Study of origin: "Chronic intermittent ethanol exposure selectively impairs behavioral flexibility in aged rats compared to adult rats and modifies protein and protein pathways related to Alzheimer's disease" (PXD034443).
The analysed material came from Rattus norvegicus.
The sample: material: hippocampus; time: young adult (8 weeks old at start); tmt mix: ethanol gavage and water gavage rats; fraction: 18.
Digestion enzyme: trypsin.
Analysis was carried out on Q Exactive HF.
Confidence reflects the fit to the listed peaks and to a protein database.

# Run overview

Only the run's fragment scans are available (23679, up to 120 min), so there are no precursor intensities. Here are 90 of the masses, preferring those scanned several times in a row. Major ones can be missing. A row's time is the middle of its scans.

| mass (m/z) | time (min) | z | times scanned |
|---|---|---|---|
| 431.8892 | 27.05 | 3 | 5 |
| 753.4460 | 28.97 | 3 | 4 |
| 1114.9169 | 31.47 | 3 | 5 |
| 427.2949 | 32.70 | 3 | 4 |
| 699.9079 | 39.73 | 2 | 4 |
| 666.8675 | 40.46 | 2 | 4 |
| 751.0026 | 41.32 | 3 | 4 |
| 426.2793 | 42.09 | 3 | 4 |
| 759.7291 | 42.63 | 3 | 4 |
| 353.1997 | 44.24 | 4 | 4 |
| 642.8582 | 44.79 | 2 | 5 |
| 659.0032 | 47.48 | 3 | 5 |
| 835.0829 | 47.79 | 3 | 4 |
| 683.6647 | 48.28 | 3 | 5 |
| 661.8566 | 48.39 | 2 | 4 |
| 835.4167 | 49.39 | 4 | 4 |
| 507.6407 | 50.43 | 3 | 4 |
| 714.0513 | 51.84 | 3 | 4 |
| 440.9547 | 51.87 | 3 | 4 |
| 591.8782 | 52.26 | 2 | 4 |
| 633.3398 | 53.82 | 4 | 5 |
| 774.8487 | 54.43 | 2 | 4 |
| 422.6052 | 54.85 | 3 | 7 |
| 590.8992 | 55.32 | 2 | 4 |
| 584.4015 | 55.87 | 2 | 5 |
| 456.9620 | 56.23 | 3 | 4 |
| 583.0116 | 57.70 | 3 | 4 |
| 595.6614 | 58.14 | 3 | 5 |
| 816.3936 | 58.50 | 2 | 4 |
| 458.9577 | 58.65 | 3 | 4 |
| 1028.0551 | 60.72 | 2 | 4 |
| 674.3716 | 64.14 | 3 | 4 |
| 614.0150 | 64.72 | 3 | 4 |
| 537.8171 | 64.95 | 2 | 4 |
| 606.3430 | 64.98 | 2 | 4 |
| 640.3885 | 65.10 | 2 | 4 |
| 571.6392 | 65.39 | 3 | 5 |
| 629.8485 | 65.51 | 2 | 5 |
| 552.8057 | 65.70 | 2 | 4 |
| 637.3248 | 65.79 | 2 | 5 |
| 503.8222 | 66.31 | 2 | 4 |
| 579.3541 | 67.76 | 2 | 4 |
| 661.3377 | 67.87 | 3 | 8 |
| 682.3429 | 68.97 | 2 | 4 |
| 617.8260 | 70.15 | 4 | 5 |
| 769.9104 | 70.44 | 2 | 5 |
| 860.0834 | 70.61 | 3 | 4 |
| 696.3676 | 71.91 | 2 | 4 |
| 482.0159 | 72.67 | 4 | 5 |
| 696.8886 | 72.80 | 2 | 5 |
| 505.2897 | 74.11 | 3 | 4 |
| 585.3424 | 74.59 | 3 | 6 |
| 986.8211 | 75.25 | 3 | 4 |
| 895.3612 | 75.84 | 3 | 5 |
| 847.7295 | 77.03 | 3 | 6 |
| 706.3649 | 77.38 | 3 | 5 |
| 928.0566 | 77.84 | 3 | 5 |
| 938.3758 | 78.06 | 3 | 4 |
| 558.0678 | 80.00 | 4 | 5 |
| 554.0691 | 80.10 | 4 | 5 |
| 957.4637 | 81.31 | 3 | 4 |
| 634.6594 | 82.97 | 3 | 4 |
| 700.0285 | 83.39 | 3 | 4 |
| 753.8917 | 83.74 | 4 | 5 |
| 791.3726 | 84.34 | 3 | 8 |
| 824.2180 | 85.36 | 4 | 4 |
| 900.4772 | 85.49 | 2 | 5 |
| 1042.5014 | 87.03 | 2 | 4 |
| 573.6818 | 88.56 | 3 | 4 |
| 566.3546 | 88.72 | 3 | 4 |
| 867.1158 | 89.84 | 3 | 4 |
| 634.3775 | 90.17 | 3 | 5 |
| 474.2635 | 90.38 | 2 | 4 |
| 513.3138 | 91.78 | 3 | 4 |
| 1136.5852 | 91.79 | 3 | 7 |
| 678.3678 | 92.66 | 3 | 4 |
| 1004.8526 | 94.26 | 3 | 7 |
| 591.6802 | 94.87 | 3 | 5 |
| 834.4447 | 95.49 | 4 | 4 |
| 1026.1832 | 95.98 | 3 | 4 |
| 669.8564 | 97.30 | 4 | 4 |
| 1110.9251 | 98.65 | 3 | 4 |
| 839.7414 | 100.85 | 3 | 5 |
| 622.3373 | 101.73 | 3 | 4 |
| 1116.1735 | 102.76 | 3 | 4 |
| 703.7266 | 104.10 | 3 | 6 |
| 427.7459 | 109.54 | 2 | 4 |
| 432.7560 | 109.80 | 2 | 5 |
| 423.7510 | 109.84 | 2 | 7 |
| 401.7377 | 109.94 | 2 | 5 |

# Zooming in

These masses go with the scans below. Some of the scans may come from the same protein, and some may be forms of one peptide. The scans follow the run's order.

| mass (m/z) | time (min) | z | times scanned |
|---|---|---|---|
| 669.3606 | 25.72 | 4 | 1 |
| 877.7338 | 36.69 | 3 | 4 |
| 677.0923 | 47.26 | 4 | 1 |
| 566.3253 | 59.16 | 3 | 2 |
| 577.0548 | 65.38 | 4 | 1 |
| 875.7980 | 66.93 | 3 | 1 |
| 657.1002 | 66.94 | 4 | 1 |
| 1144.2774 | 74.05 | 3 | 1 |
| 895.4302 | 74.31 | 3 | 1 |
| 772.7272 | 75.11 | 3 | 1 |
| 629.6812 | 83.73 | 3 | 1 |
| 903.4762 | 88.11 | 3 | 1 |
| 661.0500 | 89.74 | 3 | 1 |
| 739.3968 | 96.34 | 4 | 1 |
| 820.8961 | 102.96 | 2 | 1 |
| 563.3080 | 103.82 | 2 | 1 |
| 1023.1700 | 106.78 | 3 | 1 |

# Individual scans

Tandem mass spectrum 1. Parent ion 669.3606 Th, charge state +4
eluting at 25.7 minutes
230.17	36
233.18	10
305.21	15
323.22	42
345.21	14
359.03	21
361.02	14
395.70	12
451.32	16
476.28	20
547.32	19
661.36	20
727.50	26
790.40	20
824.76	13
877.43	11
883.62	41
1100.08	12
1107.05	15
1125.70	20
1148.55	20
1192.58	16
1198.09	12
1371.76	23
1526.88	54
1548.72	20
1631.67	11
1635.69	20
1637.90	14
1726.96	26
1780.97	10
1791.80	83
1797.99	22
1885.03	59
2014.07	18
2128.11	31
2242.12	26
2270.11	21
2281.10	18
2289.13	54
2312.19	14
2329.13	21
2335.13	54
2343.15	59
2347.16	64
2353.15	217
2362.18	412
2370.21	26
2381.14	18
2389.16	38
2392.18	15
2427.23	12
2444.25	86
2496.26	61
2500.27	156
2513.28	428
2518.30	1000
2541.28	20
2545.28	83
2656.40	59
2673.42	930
Annotated peaks: 451.32 y1 | 883.62 y2 | 1526.88 y7 | 1726.96 y9 | 1797.99 y10 | 1885.03 y11 | 2014.07 y12 | 2128.11 y13 | 1100.08 y14(2+) | 476.28 b2 | 547.32 b3 | 661.36 b4 | 790.40 b5 | 877.43 b6 | 1148.55 b9 | 1548.72 b12 | 1791.80 b14 | 1637.90 y8-H2O | 1780.97 y10-NH3 | 305.21 cleaved tag
Best hit: [TMTpro]-GNANESAAEERDQDK[TMTpro]K[TMTpro], highly likely

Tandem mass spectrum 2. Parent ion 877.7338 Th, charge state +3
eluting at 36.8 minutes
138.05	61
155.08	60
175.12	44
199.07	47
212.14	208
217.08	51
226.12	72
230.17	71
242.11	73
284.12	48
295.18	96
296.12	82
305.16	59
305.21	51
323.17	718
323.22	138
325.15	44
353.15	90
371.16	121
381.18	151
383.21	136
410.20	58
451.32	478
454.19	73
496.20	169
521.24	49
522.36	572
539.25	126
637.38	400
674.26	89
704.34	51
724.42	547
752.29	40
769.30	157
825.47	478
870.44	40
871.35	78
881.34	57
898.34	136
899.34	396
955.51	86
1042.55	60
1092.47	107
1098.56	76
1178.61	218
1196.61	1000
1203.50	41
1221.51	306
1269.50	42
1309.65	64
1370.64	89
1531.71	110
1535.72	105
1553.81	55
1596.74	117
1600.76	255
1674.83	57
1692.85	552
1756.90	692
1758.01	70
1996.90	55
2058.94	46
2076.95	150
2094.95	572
Annotated peaks: 451.32 y1 | 522.36 y2 | 637.38 y3 | 724.42 y4 | 825.47 y5 | 1098.56 y8 | 217.08 b2 | 539.25 b5 | 199.07 b2-H2O | 296.12 b3-H2O | 521.24 b5-H2O | 242.11 PGS internal | 284.12 PAD internal | 323.17 PPQ internal | 371.16 EPGS internal | 381.18 PPAD internal | 410.20 SPPQ internal | 496.20 PPADD internal | 305.21 cleaved tag
Best hit: ESPPQPPADDGSEEPGSETSDAK[TMTpro], highly likely

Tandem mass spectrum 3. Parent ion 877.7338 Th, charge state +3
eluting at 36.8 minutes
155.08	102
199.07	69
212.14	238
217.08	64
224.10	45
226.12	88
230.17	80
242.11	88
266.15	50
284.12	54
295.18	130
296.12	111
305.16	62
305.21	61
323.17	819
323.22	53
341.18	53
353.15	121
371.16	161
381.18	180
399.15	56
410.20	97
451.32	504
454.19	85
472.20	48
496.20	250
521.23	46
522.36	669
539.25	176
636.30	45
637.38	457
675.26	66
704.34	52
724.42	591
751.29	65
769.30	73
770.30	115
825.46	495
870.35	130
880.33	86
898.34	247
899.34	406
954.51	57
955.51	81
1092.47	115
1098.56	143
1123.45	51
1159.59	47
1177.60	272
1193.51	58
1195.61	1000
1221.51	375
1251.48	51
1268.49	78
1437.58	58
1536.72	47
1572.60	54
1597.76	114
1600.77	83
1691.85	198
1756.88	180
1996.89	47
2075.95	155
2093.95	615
The same precursor as scan 2 and at about the same time. Shared peaks include scan 2's b2, b5, y1, y2, y3, y4, y5 and y8.
Annotated peaks: 451.32 y1 | 522.36 y2 | 637.38 y3 | 724.42 y4 | 825.46 y5 | 954.51 y6 | 1098.56 y8 | 1195.61 y9 | 1597.76 y13 | 217.08 b2 | 539.25 b5 | 636.30 b6 | 1177.60 y9-H2O | 199.07 b2-H2O | 296.12 b3-H2O | 521.23 b5-H2O | 155.08 PG internal | 224.10 PGS-H2O internal | 226.12 PQ internal | 242.11 PGS internal | 266.15 PPA internal | 284.12 PAD internal | 323.17 PPQ internal | 371.16 EPGS internal | 381.18 PPAD internal | 399.15 PADD internal | 410.20 SPPQ internal | 472.20 PGSET internal | 496.20 PPADD internal | 305.21 cleaved tag
Best hit: ESPPQPPADDGSEEPGSETSDAK[TMTpro], almost certain

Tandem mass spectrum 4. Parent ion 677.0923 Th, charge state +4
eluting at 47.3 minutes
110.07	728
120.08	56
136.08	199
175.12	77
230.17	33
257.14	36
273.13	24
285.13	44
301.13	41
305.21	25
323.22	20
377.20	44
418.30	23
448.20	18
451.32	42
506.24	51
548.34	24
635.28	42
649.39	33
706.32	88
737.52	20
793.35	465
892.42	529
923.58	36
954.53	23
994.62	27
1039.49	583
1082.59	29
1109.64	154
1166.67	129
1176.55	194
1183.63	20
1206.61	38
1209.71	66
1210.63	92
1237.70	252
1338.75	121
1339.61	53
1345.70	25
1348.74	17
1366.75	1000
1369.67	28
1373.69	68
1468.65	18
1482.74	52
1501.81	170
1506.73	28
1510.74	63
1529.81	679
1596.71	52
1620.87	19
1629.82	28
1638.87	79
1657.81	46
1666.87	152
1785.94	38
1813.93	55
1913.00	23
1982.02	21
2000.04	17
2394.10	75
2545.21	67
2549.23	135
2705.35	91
Annotated peaks: 175.12 y1 | 377.20 y3 | 506.24 y4 | 635.28 y5 | 706.32 y6 | 793.35 y7 | 892.42 y8 | 1039.49 y9 | 1176.55 y10 | 1339.61 y11 | 1468.65 y12 | 1596.71 y14 | 737.52 b1 | 923.58 b3 | 994.62 b4 | 1109.64 b5 | 1166.67 b6 | 1237.70 b7 | 1366.75 b8 | 1529.81 b9 | 1666.87 b10 | 1813.93 b11 | 1913.00 b12 | 2000.04 b13 | 1348.74 b8-H2O | 1982.02 b13-H2O | 1209.71 a7 | 1338.75 a8 | 1501.81 a9 | 1638.87 a10 | 1785.94 a11 | 2705.35 prec | 257.14 HF-CO internal | 273.13 YH-CO internal | 285.13 HF internal | 301.13 YH internal | 448.20 YHF internal | 110.07 immonium H | 120.08 immonium F | 136.08 immonium Y | 305.21 cleaved tag
Best hit: [TMTpro]-K[TMTpro]GEADGAEYHFVSAEEMAR, almost certain

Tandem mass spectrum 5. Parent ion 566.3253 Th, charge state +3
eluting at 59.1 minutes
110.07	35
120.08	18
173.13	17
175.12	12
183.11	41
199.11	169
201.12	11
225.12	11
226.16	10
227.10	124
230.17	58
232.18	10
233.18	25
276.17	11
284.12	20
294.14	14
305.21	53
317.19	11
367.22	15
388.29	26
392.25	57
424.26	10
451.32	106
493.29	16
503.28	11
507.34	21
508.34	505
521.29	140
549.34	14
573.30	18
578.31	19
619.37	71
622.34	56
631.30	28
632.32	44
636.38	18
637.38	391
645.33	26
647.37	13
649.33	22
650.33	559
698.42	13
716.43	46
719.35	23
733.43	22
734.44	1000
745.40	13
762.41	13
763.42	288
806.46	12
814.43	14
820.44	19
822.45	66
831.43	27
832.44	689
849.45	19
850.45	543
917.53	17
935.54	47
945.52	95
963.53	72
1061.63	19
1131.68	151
Annotated peaks: 451.32 y1 | 226.16 y1(2+) | 508.34 y2 | 637.38 y3 | 734.44 y4 | 424.26 y5(2+) | 392.25 b1 | 521.29 b2 | 650.33 b3 | 763.42 b4 | 850.45 b5 | 963.53 b6 | 619.37 y3-H2O | 716.43 y4-H2O | 917.53 y6-NH3 | 503.28 b2-H2O | 632.32 b3-H2O | 745.40 b4-H2O | 832.44 b5-H2O | 945.52 b6-H2O | 493.29 a2 | 622.34 a3 | 822.45 a5 | 935.54 a6 | 173.13 LS-CO internal | 183.11 LS-H2O internal | 199.11 PE-CO internal | 201.12 LS internal | 227.10 PE internal | 284.12 PEG internal | 305.21 cleaved tag
Best hit: [TMTpro]-SEELSLPEGK[TMTpro], almost certain

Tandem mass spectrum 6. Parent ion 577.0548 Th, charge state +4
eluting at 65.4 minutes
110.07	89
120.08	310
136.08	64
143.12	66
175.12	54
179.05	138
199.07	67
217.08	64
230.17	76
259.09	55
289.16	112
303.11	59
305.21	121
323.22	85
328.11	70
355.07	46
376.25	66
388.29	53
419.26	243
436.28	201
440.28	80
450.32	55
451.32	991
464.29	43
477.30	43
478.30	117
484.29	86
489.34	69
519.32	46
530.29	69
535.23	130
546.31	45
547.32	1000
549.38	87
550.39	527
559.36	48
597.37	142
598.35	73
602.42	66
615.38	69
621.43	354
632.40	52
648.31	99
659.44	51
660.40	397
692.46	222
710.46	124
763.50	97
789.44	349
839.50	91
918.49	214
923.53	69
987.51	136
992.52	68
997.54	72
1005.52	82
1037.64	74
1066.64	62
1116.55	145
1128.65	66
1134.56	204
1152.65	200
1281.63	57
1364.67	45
Annotated peaks: 451.32 y1 | 550.39 y2 | 621.43 y3 | 692.46 y4 | 763.50 y5 | 923.53 y6 | 419.26 b1 | 547.32 b2 | 660.40 b3 | 789.44 b4 | 918.49 b5 | 1005.52 b6 | 1134.56 b7 | 1281.63 b8 | 530.29 b2-NH3 | 987.51 b6-H2O | 1116.55 b7-H2O | 1364.67 b9-H2O | 519.32 a2 | 632.40 a3 | 199.07 ES-H2O internal | 217.08 ES internal | 259.09 EE internal | 303.11 C[Carbamidomethyl]AA internal | 120.08 immonium F | 305.21 cleaved tag
Best hit: [TMTpro]-NQLEESEFTC[Carbamidomethyl]AAAVK[TMTpro], almost certain

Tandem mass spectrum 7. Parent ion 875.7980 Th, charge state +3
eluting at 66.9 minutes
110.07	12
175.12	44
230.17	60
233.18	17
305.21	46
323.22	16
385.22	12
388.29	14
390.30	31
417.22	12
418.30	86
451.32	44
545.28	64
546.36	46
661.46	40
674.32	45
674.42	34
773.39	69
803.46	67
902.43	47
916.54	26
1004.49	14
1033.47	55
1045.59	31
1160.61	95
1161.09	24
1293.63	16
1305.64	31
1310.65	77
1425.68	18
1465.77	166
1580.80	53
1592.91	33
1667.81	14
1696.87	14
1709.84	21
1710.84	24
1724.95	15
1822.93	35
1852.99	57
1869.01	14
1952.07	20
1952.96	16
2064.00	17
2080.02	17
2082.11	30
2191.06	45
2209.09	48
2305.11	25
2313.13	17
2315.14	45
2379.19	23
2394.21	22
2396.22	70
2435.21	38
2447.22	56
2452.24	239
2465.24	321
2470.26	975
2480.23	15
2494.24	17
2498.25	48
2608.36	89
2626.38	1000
Annotated peaks: 175.12 y1 | 417.22 y3 | 545.28 y4 | 674.32 y5 | 773.39 y6 | 902.43 y7 | 1033.47 y8 | 1465.77 y9 | 1580.80 y10 | 1709.84 y11 | 1822.93 y12 | 2080.02 y14 | 418.30 b1 | 546.36 b2 | 674.42 b3 | 803.46 b4 | 916.54 b5 | 1045.59 b6 | 1160.61 b7 | 1592.91 b8 | 1852.99 b10 | 1952.07 b11 | 2191.06 y15-NH3 | 390.30 a1 | 305.21 cleaved tag | 1710.84 y11 M+1
Best hit: [TMTpro]-LQQELEDK[TMTpro]MEVEQQNR, almost certain

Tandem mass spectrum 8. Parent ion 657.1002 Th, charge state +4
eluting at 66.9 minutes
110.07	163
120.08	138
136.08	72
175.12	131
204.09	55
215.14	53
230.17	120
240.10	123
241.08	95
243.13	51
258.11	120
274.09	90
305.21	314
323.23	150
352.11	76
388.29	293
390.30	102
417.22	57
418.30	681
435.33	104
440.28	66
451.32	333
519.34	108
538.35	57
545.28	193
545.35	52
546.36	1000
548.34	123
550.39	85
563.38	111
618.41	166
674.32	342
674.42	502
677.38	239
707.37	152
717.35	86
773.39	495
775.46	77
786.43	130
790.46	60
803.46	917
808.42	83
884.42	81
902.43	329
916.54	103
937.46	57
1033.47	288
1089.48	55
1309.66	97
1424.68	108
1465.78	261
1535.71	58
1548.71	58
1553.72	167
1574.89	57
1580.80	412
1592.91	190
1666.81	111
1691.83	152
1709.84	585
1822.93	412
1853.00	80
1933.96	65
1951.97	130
Same neutral mass as scan 7, in a different charge state and at about the same time. Recurring here: that scan's y5, y6, y7, y8, y9, y10, y11 and y12.
Annotated peaks: 175.12 y1 | 417.22 y3 | 545.28 y4 | 674.32 y5 | 773.39 y6 | 902.43 y7 | 1033.47 y8 | 1465.78 y9 | 1580.80 y10 | 1709.84 y11 | 1822.93 y12 | 1951.97 y13 | 418.30 b1 | 546.36 b2 | 674.42 b3 | 803.46 b4 | 916.54 b5 | 1592.91 b8 | 1853.00 b10 | 884.42 y7-H2O | 1691.83 y11-H2O | 1933.96 y13-H2O | 786.43 b4-NH3 | 1574.89 b8-H2O | 390.30 a1 | 775.46 a4 | 215.14 EL-CO internal | 240.10 QE-H2O internal | 243.13 EL internal | 258.11 QE internal | 548.34 DK[TMTpro] internal | 677.38 EDK[TMTpro] internal | 790.46 LEDK[TMTpro] internal | 808.42 EDK[TMTpro]M internal | 305.21 cleaved tag
Best hit: [TMTpro]-LQQELEDK[TMTpro]MEVEQQNR, almost certain

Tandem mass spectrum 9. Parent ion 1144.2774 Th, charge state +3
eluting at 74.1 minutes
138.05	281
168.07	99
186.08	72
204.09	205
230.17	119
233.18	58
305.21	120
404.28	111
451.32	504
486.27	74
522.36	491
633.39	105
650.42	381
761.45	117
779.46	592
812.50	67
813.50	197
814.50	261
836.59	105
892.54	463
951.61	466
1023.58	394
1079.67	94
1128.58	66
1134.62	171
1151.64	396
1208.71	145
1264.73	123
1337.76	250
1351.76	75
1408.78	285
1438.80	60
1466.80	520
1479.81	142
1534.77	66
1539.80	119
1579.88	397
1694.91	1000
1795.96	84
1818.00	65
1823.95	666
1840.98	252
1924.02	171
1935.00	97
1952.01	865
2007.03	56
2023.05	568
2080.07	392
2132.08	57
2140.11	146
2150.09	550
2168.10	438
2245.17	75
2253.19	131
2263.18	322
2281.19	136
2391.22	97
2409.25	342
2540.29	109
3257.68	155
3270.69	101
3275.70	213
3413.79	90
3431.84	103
Annotated peaks: 451.32 y1 | 522.36 y2 | 650.42 y3 | 779.46 y4 | 892.54 y5 | 1023.58 y6 | 1151.64 y7 | 1264.73 y8 | 1351.76 y9 | 1408.78 y10 | 1479.81 y11 | 404.28 b1 | 836.59 b2 | 951.61 b3 | 1079.67 b4 | 1208.71 b5 | 1337.76 b6 | 1466.80 b7 | 1579.88 b8 | 1694.91 b9 | 1823.95 b10 | 1952.01 b11 | 2023.05 b12 | 2080.07 b13 | 633.39 y3-NH3 | 761.45 y4-H2O | 1134.62 y7-NH3 | 1935.00 b11-NH3 | 2263.18 b15-NH3 | 2391.22 b16-NH3 | 1438.80 a7 | 1795.96 a10 | 1924.02 a11 | 305.21 cleaved tag
Best hit: [TMTpro]-VK[TMTpro]DQEEELDEQAGSIQMLEQAK[TMTpro], almost certain

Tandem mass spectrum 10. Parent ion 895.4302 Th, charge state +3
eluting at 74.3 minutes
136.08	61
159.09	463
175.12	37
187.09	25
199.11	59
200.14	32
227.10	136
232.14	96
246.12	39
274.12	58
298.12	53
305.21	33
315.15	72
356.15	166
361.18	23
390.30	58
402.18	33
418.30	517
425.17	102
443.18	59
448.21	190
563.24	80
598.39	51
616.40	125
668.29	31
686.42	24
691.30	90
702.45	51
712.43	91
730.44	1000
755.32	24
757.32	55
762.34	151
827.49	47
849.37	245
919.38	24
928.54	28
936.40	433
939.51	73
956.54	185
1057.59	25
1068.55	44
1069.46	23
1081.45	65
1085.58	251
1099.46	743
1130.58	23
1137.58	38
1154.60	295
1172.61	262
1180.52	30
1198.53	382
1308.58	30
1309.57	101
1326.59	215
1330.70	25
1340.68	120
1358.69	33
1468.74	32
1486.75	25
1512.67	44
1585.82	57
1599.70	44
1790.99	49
Annotated peaks: 175.12 y1 | 232.14 y2 | 361.18 y3 | 448.21 y4 | 563.24 y5 | 691.30 y6 | 762.34 y7 | 849.37 y8 | 936.40 y9 | 1099.46 y10 | 1198.53 y11 | 1326.59 y12 | 1512.67 y13 | 1599.70 y14 | 418.30 b1 | 616.40 b3 | 730.44 b4 | 827.49 b5 | 956.54 b6 | 1085.58 b7 | 1172.61 b8 | 1358.69 b9 | 1486.75 b10 | 1585.82 b11 | 919.38 y9-NH3 | 1081.45 y10-H2O | 1180.52 y11-H2O | 1308.58 y12-H2O | 1309.57 y12-NH3 | 598.39 b3-H2O | 712.43 b4-H2O | 939.51 b6-NH3 | 1068.55 b7-NH3 | 1154.60 b8-H2O | 1340.68 b9-H2O | 1468.74 b10-H2O | 390.30 a1 | 702.45 a4 | 928.54 a6 | 1057.59 a7 | 1330.70 a9 | 199.11 PT internal | 227.10 PE internal | 246.12 SW-CO internal | 274.12 SW internal | 315.15 WQ internal | 356.15 PEE internal | 402.18 SWQ internal | 443.18 PEES internal | 668.29 PTNPEE internal | 757.32 PEESWQ internal | 136.08 immonium Y | 159.09 immonium W | 305.21 cleaved tag
Best hit: [TMTpro]-LPTNPEESWQVYSSAQDSEGR, almost certain

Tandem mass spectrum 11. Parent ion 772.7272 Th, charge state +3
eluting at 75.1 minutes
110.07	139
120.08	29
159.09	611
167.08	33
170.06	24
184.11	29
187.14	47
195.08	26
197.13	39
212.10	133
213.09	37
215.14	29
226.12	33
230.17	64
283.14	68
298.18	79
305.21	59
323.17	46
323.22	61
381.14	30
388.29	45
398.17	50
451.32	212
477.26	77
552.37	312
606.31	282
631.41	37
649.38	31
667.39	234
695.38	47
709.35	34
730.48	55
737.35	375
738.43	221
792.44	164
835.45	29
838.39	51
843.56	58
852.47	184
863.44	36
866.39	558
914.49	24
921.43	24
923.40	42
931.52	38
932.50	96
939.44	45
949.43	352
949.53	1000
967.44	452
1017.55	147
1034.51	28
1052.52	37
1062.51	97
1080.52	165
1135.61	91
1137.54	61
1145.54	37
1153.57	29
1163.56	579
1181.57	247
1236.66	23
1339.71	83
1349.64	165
Annotated peaks: 451.32 y1 | 552.37 y2 | 667.39 y3 | 738.43 y4 | 852.47 y5 | 949.53 y6 | 1135.61 y7 | 1236.66 y8 | 477.26 b2 | 606.31 b3 | 737.35 b4 | 866.39 b5 | 967.44 b6 | 1080.52 b7 | 1181.57 b8 | 649.38 y3-H2O | 835.45 y5-NH3 | 931.52 y6-H2O | 932.50 y6-NH3 | 949.43 b6-H2O | 1062.51 b7-H2O | 1163.56 b8-H2O | 1349.64 b9-H2O | 709.35 a4 | 838.39 a5 | 939.44 a6 | 1052.52 a7 | 1153.57 a8 | 184.11 PN-CO internal | 187.14 TL-CO internal | 197.13 TL-H2O internal | 212.10 PN internal | 215.14 TL internal | 283.14 PNA internal | 398.17 PNAD internal | 159.09 immonium W | 305.21 cleaved tag
Best hit: [TMTpro]-GDEMETLTWPNADTK[TMTpro], almost certain

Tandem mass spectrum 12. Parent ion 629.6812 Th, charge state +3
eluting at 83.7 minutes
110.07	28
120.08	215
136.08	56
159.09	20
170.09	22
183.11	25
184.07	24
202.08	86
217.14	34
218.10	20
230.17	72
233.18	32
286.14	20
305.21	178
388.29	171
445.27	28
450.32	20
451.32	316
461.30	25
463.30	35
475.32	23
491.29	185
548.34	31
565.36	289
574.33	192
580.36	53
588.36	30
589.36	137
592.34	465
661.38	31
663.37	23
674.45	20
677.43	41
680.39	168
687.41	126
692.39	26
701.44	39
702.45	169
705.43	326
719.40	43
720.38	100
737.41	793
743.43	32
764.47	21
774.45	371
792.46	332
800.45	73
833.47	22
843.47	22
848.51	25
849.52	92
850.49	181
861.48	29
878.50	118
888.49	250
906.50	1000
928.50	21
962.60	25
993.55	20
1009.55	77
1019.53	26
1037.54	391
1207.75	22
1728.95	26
Annotated peaks: 451.32 y1 | 565.36 y2 | 680.39 y3 | 737.41 y4 | 850.49 y5 | 491.29 b1 | 592.34 b2 | 705.43 b3 | 792.46 b4 | 906.50 b5 | 1037.54 b6 | 548.34 y2-NH3 | 663.37 y3-NH3 | 719.40 y4-H2O | 720.38 y4-NH3 | 833.47 y5-NH3 | 574.33 b2-H2O | 687.41 b3-H2O | 774.45 b4-H2O | 888.49 b5-H2O | 1019.53 b6-H2O | 463.30 a1 | 677.43 a3 | 764.47 a4 | 878.50 a5 | 1009.55 a6 | 184.07 SN-H2O internal | 202.08 SN internal | 286.14 LGD internal | 159.09 immonium W | 305.21 cleaved tag
Best hit: [TMTpro]-WTLSNMLGDNK[TMTpro], almost certain

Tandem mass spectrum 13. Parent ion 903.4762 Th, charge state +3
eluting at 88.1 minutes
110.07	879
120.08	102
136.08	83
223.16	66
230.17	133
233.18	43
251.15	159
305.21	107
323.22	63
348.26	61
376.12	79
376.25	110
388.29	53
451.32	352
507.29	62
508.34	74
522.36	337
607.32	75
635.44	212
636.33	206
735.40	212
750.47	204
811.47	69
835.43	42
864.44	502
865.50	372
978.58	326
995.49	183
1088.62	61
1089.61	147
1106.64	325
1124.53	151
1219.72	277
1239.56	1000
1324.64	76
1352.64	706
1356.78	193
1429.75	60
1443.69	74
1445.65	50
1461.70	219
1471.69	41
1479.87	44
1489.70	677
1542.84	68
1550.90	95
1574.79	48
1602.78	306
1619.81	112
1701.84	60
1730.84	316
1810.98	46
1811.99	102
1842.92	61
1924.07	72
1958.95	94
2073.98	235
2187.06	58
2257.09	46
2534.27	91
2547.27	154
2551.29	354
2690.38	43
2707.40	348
Annotated peaks: 451.32 y1 | 522.36 y2 | 635.44 y3 | 750.47 y4 | 865.50 y5 | 978.58 y6 | 1106.64 y7 | 1219.72 y8 | 1356.78 y9 | 376.25 b1 | 507.29 b2 | 636.33 b3 | 735.40 b4 | 864.44 b5 | 995.49 b6 | 1124.53 b7 | 1239.56 b8 | 1352.64 b9 | 1489.70 b10 | 1602.78 b11 | 1730.84 b12 | 1958.95 b14 | 2073.98 b15 | 2187.06 b16 | 1088.62 y7-H2O | 1089.61 y7-NH3 | 1471.69 b10-H2O | 348.26 a1 | 1324.64 a9 | 1461.70 a10 | 1574.79 a11 | 223.16 LH-CO internal | 251.15 LH internal | 376.12 MED internal | 110.07 immonium H | 305.21 cleaved tag
Best hit: [TMTpro]-AMEVEMEDLHLQIDDIAK[TMTpro], almost certain

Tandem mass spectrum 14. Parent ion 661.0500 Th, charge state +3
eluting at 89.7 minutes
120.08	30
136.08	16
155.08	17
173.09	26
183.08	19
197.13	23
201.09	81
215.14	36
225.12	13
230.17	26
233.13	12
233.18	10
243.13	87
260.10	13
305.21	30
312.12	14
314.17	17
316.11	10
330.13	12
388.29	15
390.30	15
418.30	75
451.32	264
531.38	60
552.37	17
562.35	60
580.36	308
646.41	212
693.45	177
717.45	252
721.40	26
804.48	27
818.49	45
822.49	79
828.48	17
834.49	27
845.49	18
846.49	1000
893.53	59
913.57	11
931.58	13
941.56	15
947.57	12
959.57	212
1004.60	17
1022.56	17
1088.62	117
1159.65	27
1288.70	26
Annotated peaks: 451.32 y1 | 580.36 y2 | 693.45 y3 | 822.49 y4 | 893.53 y5 | 1022.56 y6 | 418.30 b1 | 531.38 b2 | 646.41 b3 | 717.45 b4 | 846.49 b5 | 959.57 b6 | 1088.62 b7 | 1159.65 b8 | 1288.70 b9 | 562.35 y2-H2O | 804.48 y4-H2O | 828.48 b5-H2O | 941.56 b6-H2O | 390.30 a1 | 818.49 a5 | 931.58 a6 | 173.09 AE-CO internal | 183.08 AE-H2O internal | 201.09 AE internal | 215.14 EL-CO internal | 225.12 EL-H2O internal | 243.13 EL internal | 312.12 EAE-H2O internal | 314.17 AEL internal | 316.11 DAE internal | 330.13 EAE internal | 305.21 cleaved tag
Best hit: [TMTpro]-ILDAELEAELEK[TMTpro], almost certain

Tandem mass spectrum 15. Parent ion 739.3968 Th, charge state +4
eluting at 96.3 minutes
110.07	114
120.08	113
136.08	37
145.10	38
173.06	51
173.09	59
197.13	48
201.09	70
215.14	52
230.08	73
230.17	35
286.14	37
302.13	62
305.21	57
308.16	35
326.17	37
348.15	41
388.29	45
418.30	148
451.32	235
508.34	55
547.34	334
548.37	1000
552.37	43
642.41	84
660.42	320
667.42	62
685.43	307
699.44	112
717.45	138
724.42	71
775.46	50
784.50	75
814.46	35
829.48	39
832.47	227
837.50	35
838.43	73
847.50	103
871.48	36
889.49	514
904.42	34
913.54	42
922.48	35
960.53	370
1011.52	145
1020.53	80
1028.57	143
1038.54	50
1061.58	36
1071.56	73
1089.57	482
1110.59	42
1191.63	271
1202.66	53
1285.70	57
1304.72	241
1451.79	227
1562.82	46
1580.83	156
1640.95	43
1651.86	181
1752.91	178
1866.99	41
Annotated peaks: 451.32 y1 | 548.37 y2 | 685.43 y3 | 784.50 y4 | 913.54 y5 | 1028.57 y6 | 1191.63 y7 | 1304.72 y8 | 1451.79 y9 | 1580.83 y10 | 1651.86 y11 | 1752.91 y12 | 418.30 b1 | 547.34 b2 | 660.42 b3 | 717.45 b4 | 832.47 b5 | 889.49 b6 | 960.53 b7 | 1089.57 b8 | 1202.66 b9 | 667.42 y3-H2O | 1562.82 y10-H2O | 642.41 b3-H2O | 699.44 b4-H2O | 814.46 b5-H2O | 871.48 b6-H2O | 1071.56 b8-H2O | 1285.70 b10-H2O | 1061.58 a8 | 145.10 TA-CO internal | 173.06 GD internal | 173.09 TA internal | 197.13 LT-H2O internal | 201.09 AE internal | 215.14 LT internal | 230.08 GDG internal | 286.14 IGD internal | 302.13 TAE internal | 348.15 AEF internal | 110.07 immonium H | 120.08 immonium F | 136.08 immonium Y | 305.21 cleaved tag
Best hit: [TMTpro]-IEIGDGAELTAEFLYDEVHPK[TMTpro], almost certain

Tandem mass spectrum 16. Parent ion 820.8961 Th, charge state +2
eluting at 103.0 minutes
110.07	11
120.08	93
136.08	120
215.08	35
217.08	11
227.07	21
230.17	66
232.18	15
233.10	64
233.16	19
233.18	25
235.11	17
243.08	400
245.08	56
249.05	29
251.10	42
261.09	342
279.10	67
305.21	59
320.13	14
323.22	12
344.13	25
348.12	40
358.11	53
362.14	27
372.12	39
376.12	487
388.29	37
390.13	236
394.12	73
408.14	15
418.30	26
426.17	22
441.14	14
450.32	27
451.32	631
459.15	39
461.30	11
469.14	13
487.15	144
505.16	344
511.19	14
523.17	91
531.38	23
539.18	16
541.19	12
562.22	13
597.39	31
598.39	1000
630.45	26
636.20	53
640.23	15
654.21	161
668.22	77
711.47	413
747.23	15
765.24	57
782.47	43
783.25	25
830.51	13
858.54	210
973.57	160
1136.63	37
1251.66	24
Annotated peaks: 451.32 y1 | 598.39 y2 | 711.47 y3 | 858.54 y4 | 973.57 y5 | 1136.63 y6 | 1251.66 y7 | 261.09 b2 | 390.13 b3 | 505.16 b4 | 668.22 b5 | 783.25 b6 | 243.08 b2-H2O | 372.12 b3-H2O | 487.15 b4-H2O | 765.24 b6-H2O | 233.10 a2 | 362.14 a3 | 640.23 a5 | 217.08 ED-CO internal | 227.07 ED-H2O internal | 245.08 ED internal | 251.10 DY-CO internal | 279.10 DY internal | 358.11 MED-H2O internal | 376.12 MED internal | 394.12 DYD internal | 408.14 EDY internal | 426.17 YDF internal | 523.17 EDYD internal | 539.18 MEDY internal | 541.19 DYDF internal | 120.08 immonium F | 136.08 immonium Y | 305.21 cleaved tag
Best hit: [Acetyl]-SMEDYDFLFK[TMTpro], almost certain

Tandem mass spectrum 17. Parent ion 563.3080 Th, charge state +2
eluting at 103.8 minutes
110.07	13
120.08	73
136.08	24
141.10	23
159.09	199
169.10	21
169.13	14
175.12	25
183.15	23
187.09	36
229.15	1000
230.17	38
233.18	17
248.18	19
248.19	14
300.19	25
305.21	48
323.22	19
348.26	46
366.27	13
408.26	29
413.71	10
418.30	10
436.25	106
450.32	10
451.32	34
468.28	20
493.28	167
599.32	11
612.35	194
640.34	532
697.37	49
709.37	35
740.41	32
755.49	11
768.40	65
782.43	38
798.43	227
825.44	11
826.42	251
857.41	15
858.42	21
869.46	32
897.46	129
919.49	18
Annotated peaks: 229.15 y2 | 300.19 y3 | 436.25 b1 | 493.28 b2 | 640.34 b3 | 826.42 b4 | 897.46 b5 | 408.26 a1 | 612.35 a3 | 798.43 a4 | 869.46 a5 | 141.10 AP-CO internal | 169.10 AP internal | 120.08 immonium F | 159.09 immonium W | 305.21 cleaved tag
Best hit: [TMTpro]-MGFWAPL, highly likely

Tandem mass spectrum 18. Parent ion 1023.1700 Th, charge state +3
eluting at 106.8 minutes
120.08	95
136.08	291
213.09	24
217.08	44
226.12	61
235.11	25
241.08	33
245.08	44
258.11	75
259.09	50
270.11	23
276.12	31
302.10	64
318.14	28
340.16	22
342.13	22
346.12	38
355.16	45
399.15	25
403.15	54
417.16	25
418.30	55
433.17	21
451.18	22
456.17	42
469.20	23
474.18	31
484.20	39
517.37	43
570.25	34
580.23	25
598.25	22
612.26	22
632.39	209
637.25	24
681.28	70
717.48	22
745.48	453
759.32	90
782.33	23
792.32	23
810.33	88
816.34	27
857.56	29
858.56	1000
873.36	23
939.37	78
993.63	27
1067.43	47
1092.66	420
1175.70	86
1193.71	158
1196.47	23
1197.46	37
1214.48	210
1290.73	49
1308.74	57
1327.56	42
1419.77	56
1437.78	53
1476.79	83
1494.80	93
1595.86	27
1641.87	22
Annotated peaks: 276.12 y2 | 759.32 y6 | 816.34 y7 | 873.36 y8 | 1214.48 y11 | 1327.56 y12 | 418.30 b1 | 517.37 b2 | 632.39 b3 | 745.48 b4 | 858.56 b5 | 1092.66 b7 | 1193.71 b8 | 1308.74 b9 | 1437.78 b10 | 1494.80 b11 | 1641.87 b12 | 258.11 y2-H2O | 259.09 y2-NH3 | 1196.47 y11-H2O | 1197.46 y11-NH3 | 1175.70 b8-H2O | 1290.73 b9-H2O | 1419.77 b10-H2O | 1476.79 b11-H2O | 717.48 a4 | 213.09 PD internal | 217.08 TD internal | 226.12 PQ internal | 235.11 YA internal | 245.08 DE internal | 302.10 DEG internal | 340.16 GGPQ internal | 342.13 PDE internal | 346.12 TDE internal | 355.16 PQE internal | 399.15 PDEG internal | 403.15 TDEG internal | 417.16 ATDE internal | 451.18 YATD internal | 456.17 PDEGG internal | 484.20 PQEE internal | 612.26 PQEEQ internal | 120.08 immonium F | 136.08 immonium Y
Best hit: [TMTpro]-IVDILYATDEGFVIPDEGGPQEEQE, almost certain

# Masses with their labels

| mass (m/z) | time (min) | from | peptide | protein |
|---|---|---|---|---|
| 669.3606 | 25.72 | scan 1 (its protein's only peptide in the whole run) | [TMTpro]-GNANESAAEERDQDK[TMTpro]K[TMTpro] | Dnmt1 (rests on one peptide) |
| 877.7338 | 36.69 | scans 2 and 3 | ESPPQPPADDGSEEPGSETSDAK[TMTpro] | Mapt |
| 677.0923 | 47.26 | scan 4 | [TMTpro]-K[TMTpro]GEADGAEYHFVSAEEMAR | Mpp1 |
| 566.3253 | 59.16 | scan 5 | [TMTpro]-SEELSLPEGK[TMTpro] | Myo18a |
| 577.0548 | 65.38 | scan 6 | [TMTpro]-NQLEESEFTC[Carbamidomethyl]AAAVK[TMTpro] | Myo18a |
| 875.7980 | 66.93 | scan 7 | [TMTpro]-LQQELEDK[TMTpro]MEVEQQNR | Myo18a |
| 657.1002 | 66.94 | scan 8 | [TMTpro]-LQQELEDK[TMTpro]MEVEQQNR | Myo18a |
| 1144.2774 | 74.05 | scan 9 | [TMTpro]-VK[TMTpro]DQEEELDEQAGSIQMLEQAK[TMTpro] | Myo18a |
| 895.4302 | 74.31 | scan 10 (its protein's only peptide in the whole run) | [TMTpro]-LPTNPEESWQVYSSAQDSEGR | Olfm1 (rests on one peptide) |
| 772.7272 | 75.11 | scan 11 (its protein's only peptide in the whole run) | [TMTpro]-GDEMETLTWPNADTK[TMTpro] | Slc20a1 (rests on one peptide) |
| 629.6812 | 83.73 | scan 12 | [TMTpro]-WTLSNMLGDNK[TMTpro] | Chmp7 |
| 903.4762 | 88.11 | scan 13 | [TMTpro]-AMEVEMEDLHLQIDDIAK[TMTpro] | Myo18a |
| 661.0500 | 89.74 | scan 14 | [TMTpro]-ILDAELEAELEK[TMTpro] | Chmp7 |
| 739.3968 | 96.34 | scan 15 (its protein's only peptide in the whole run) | [TMTpro]-IEIGDGAELTAEFLYDEVHPK[TMTpro] | Protein tyrosine kinase 9-like (A6-related protein) (Predicted), isoform CRA_a (A6I2Q0) (rests on one peptide) |
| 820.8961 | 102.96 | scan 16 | [Acetyl]-SMEDYDFLFK[TMTpro] | Rab30 |
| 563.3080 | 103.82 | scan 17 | [TMTpro]-MGFWAPL | Chmp7 |
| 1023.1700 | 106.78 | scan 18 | [TMTpro]-IVDILYATDEGFVIPDEGGPQEEQE | Mapre1 |

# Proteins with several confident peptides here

- Scans 5, 6, 7, 8, 9 and 13: 5 peptides of Unconventional myosin-XVIIIa (Myo18a, D3ZFD0). These scans cover residues 368-377, 1379-1394, 1541-1562, 1680-1694 and 1698-1715 of its 2044 residues.
- Scans 12, 14 and 17: 3 peptides of Charged multivesicular body protein 7 (Chmp7, D4A7H9). These scans cover residues 53-59, 133-143 and 416-427 of its 450 residues.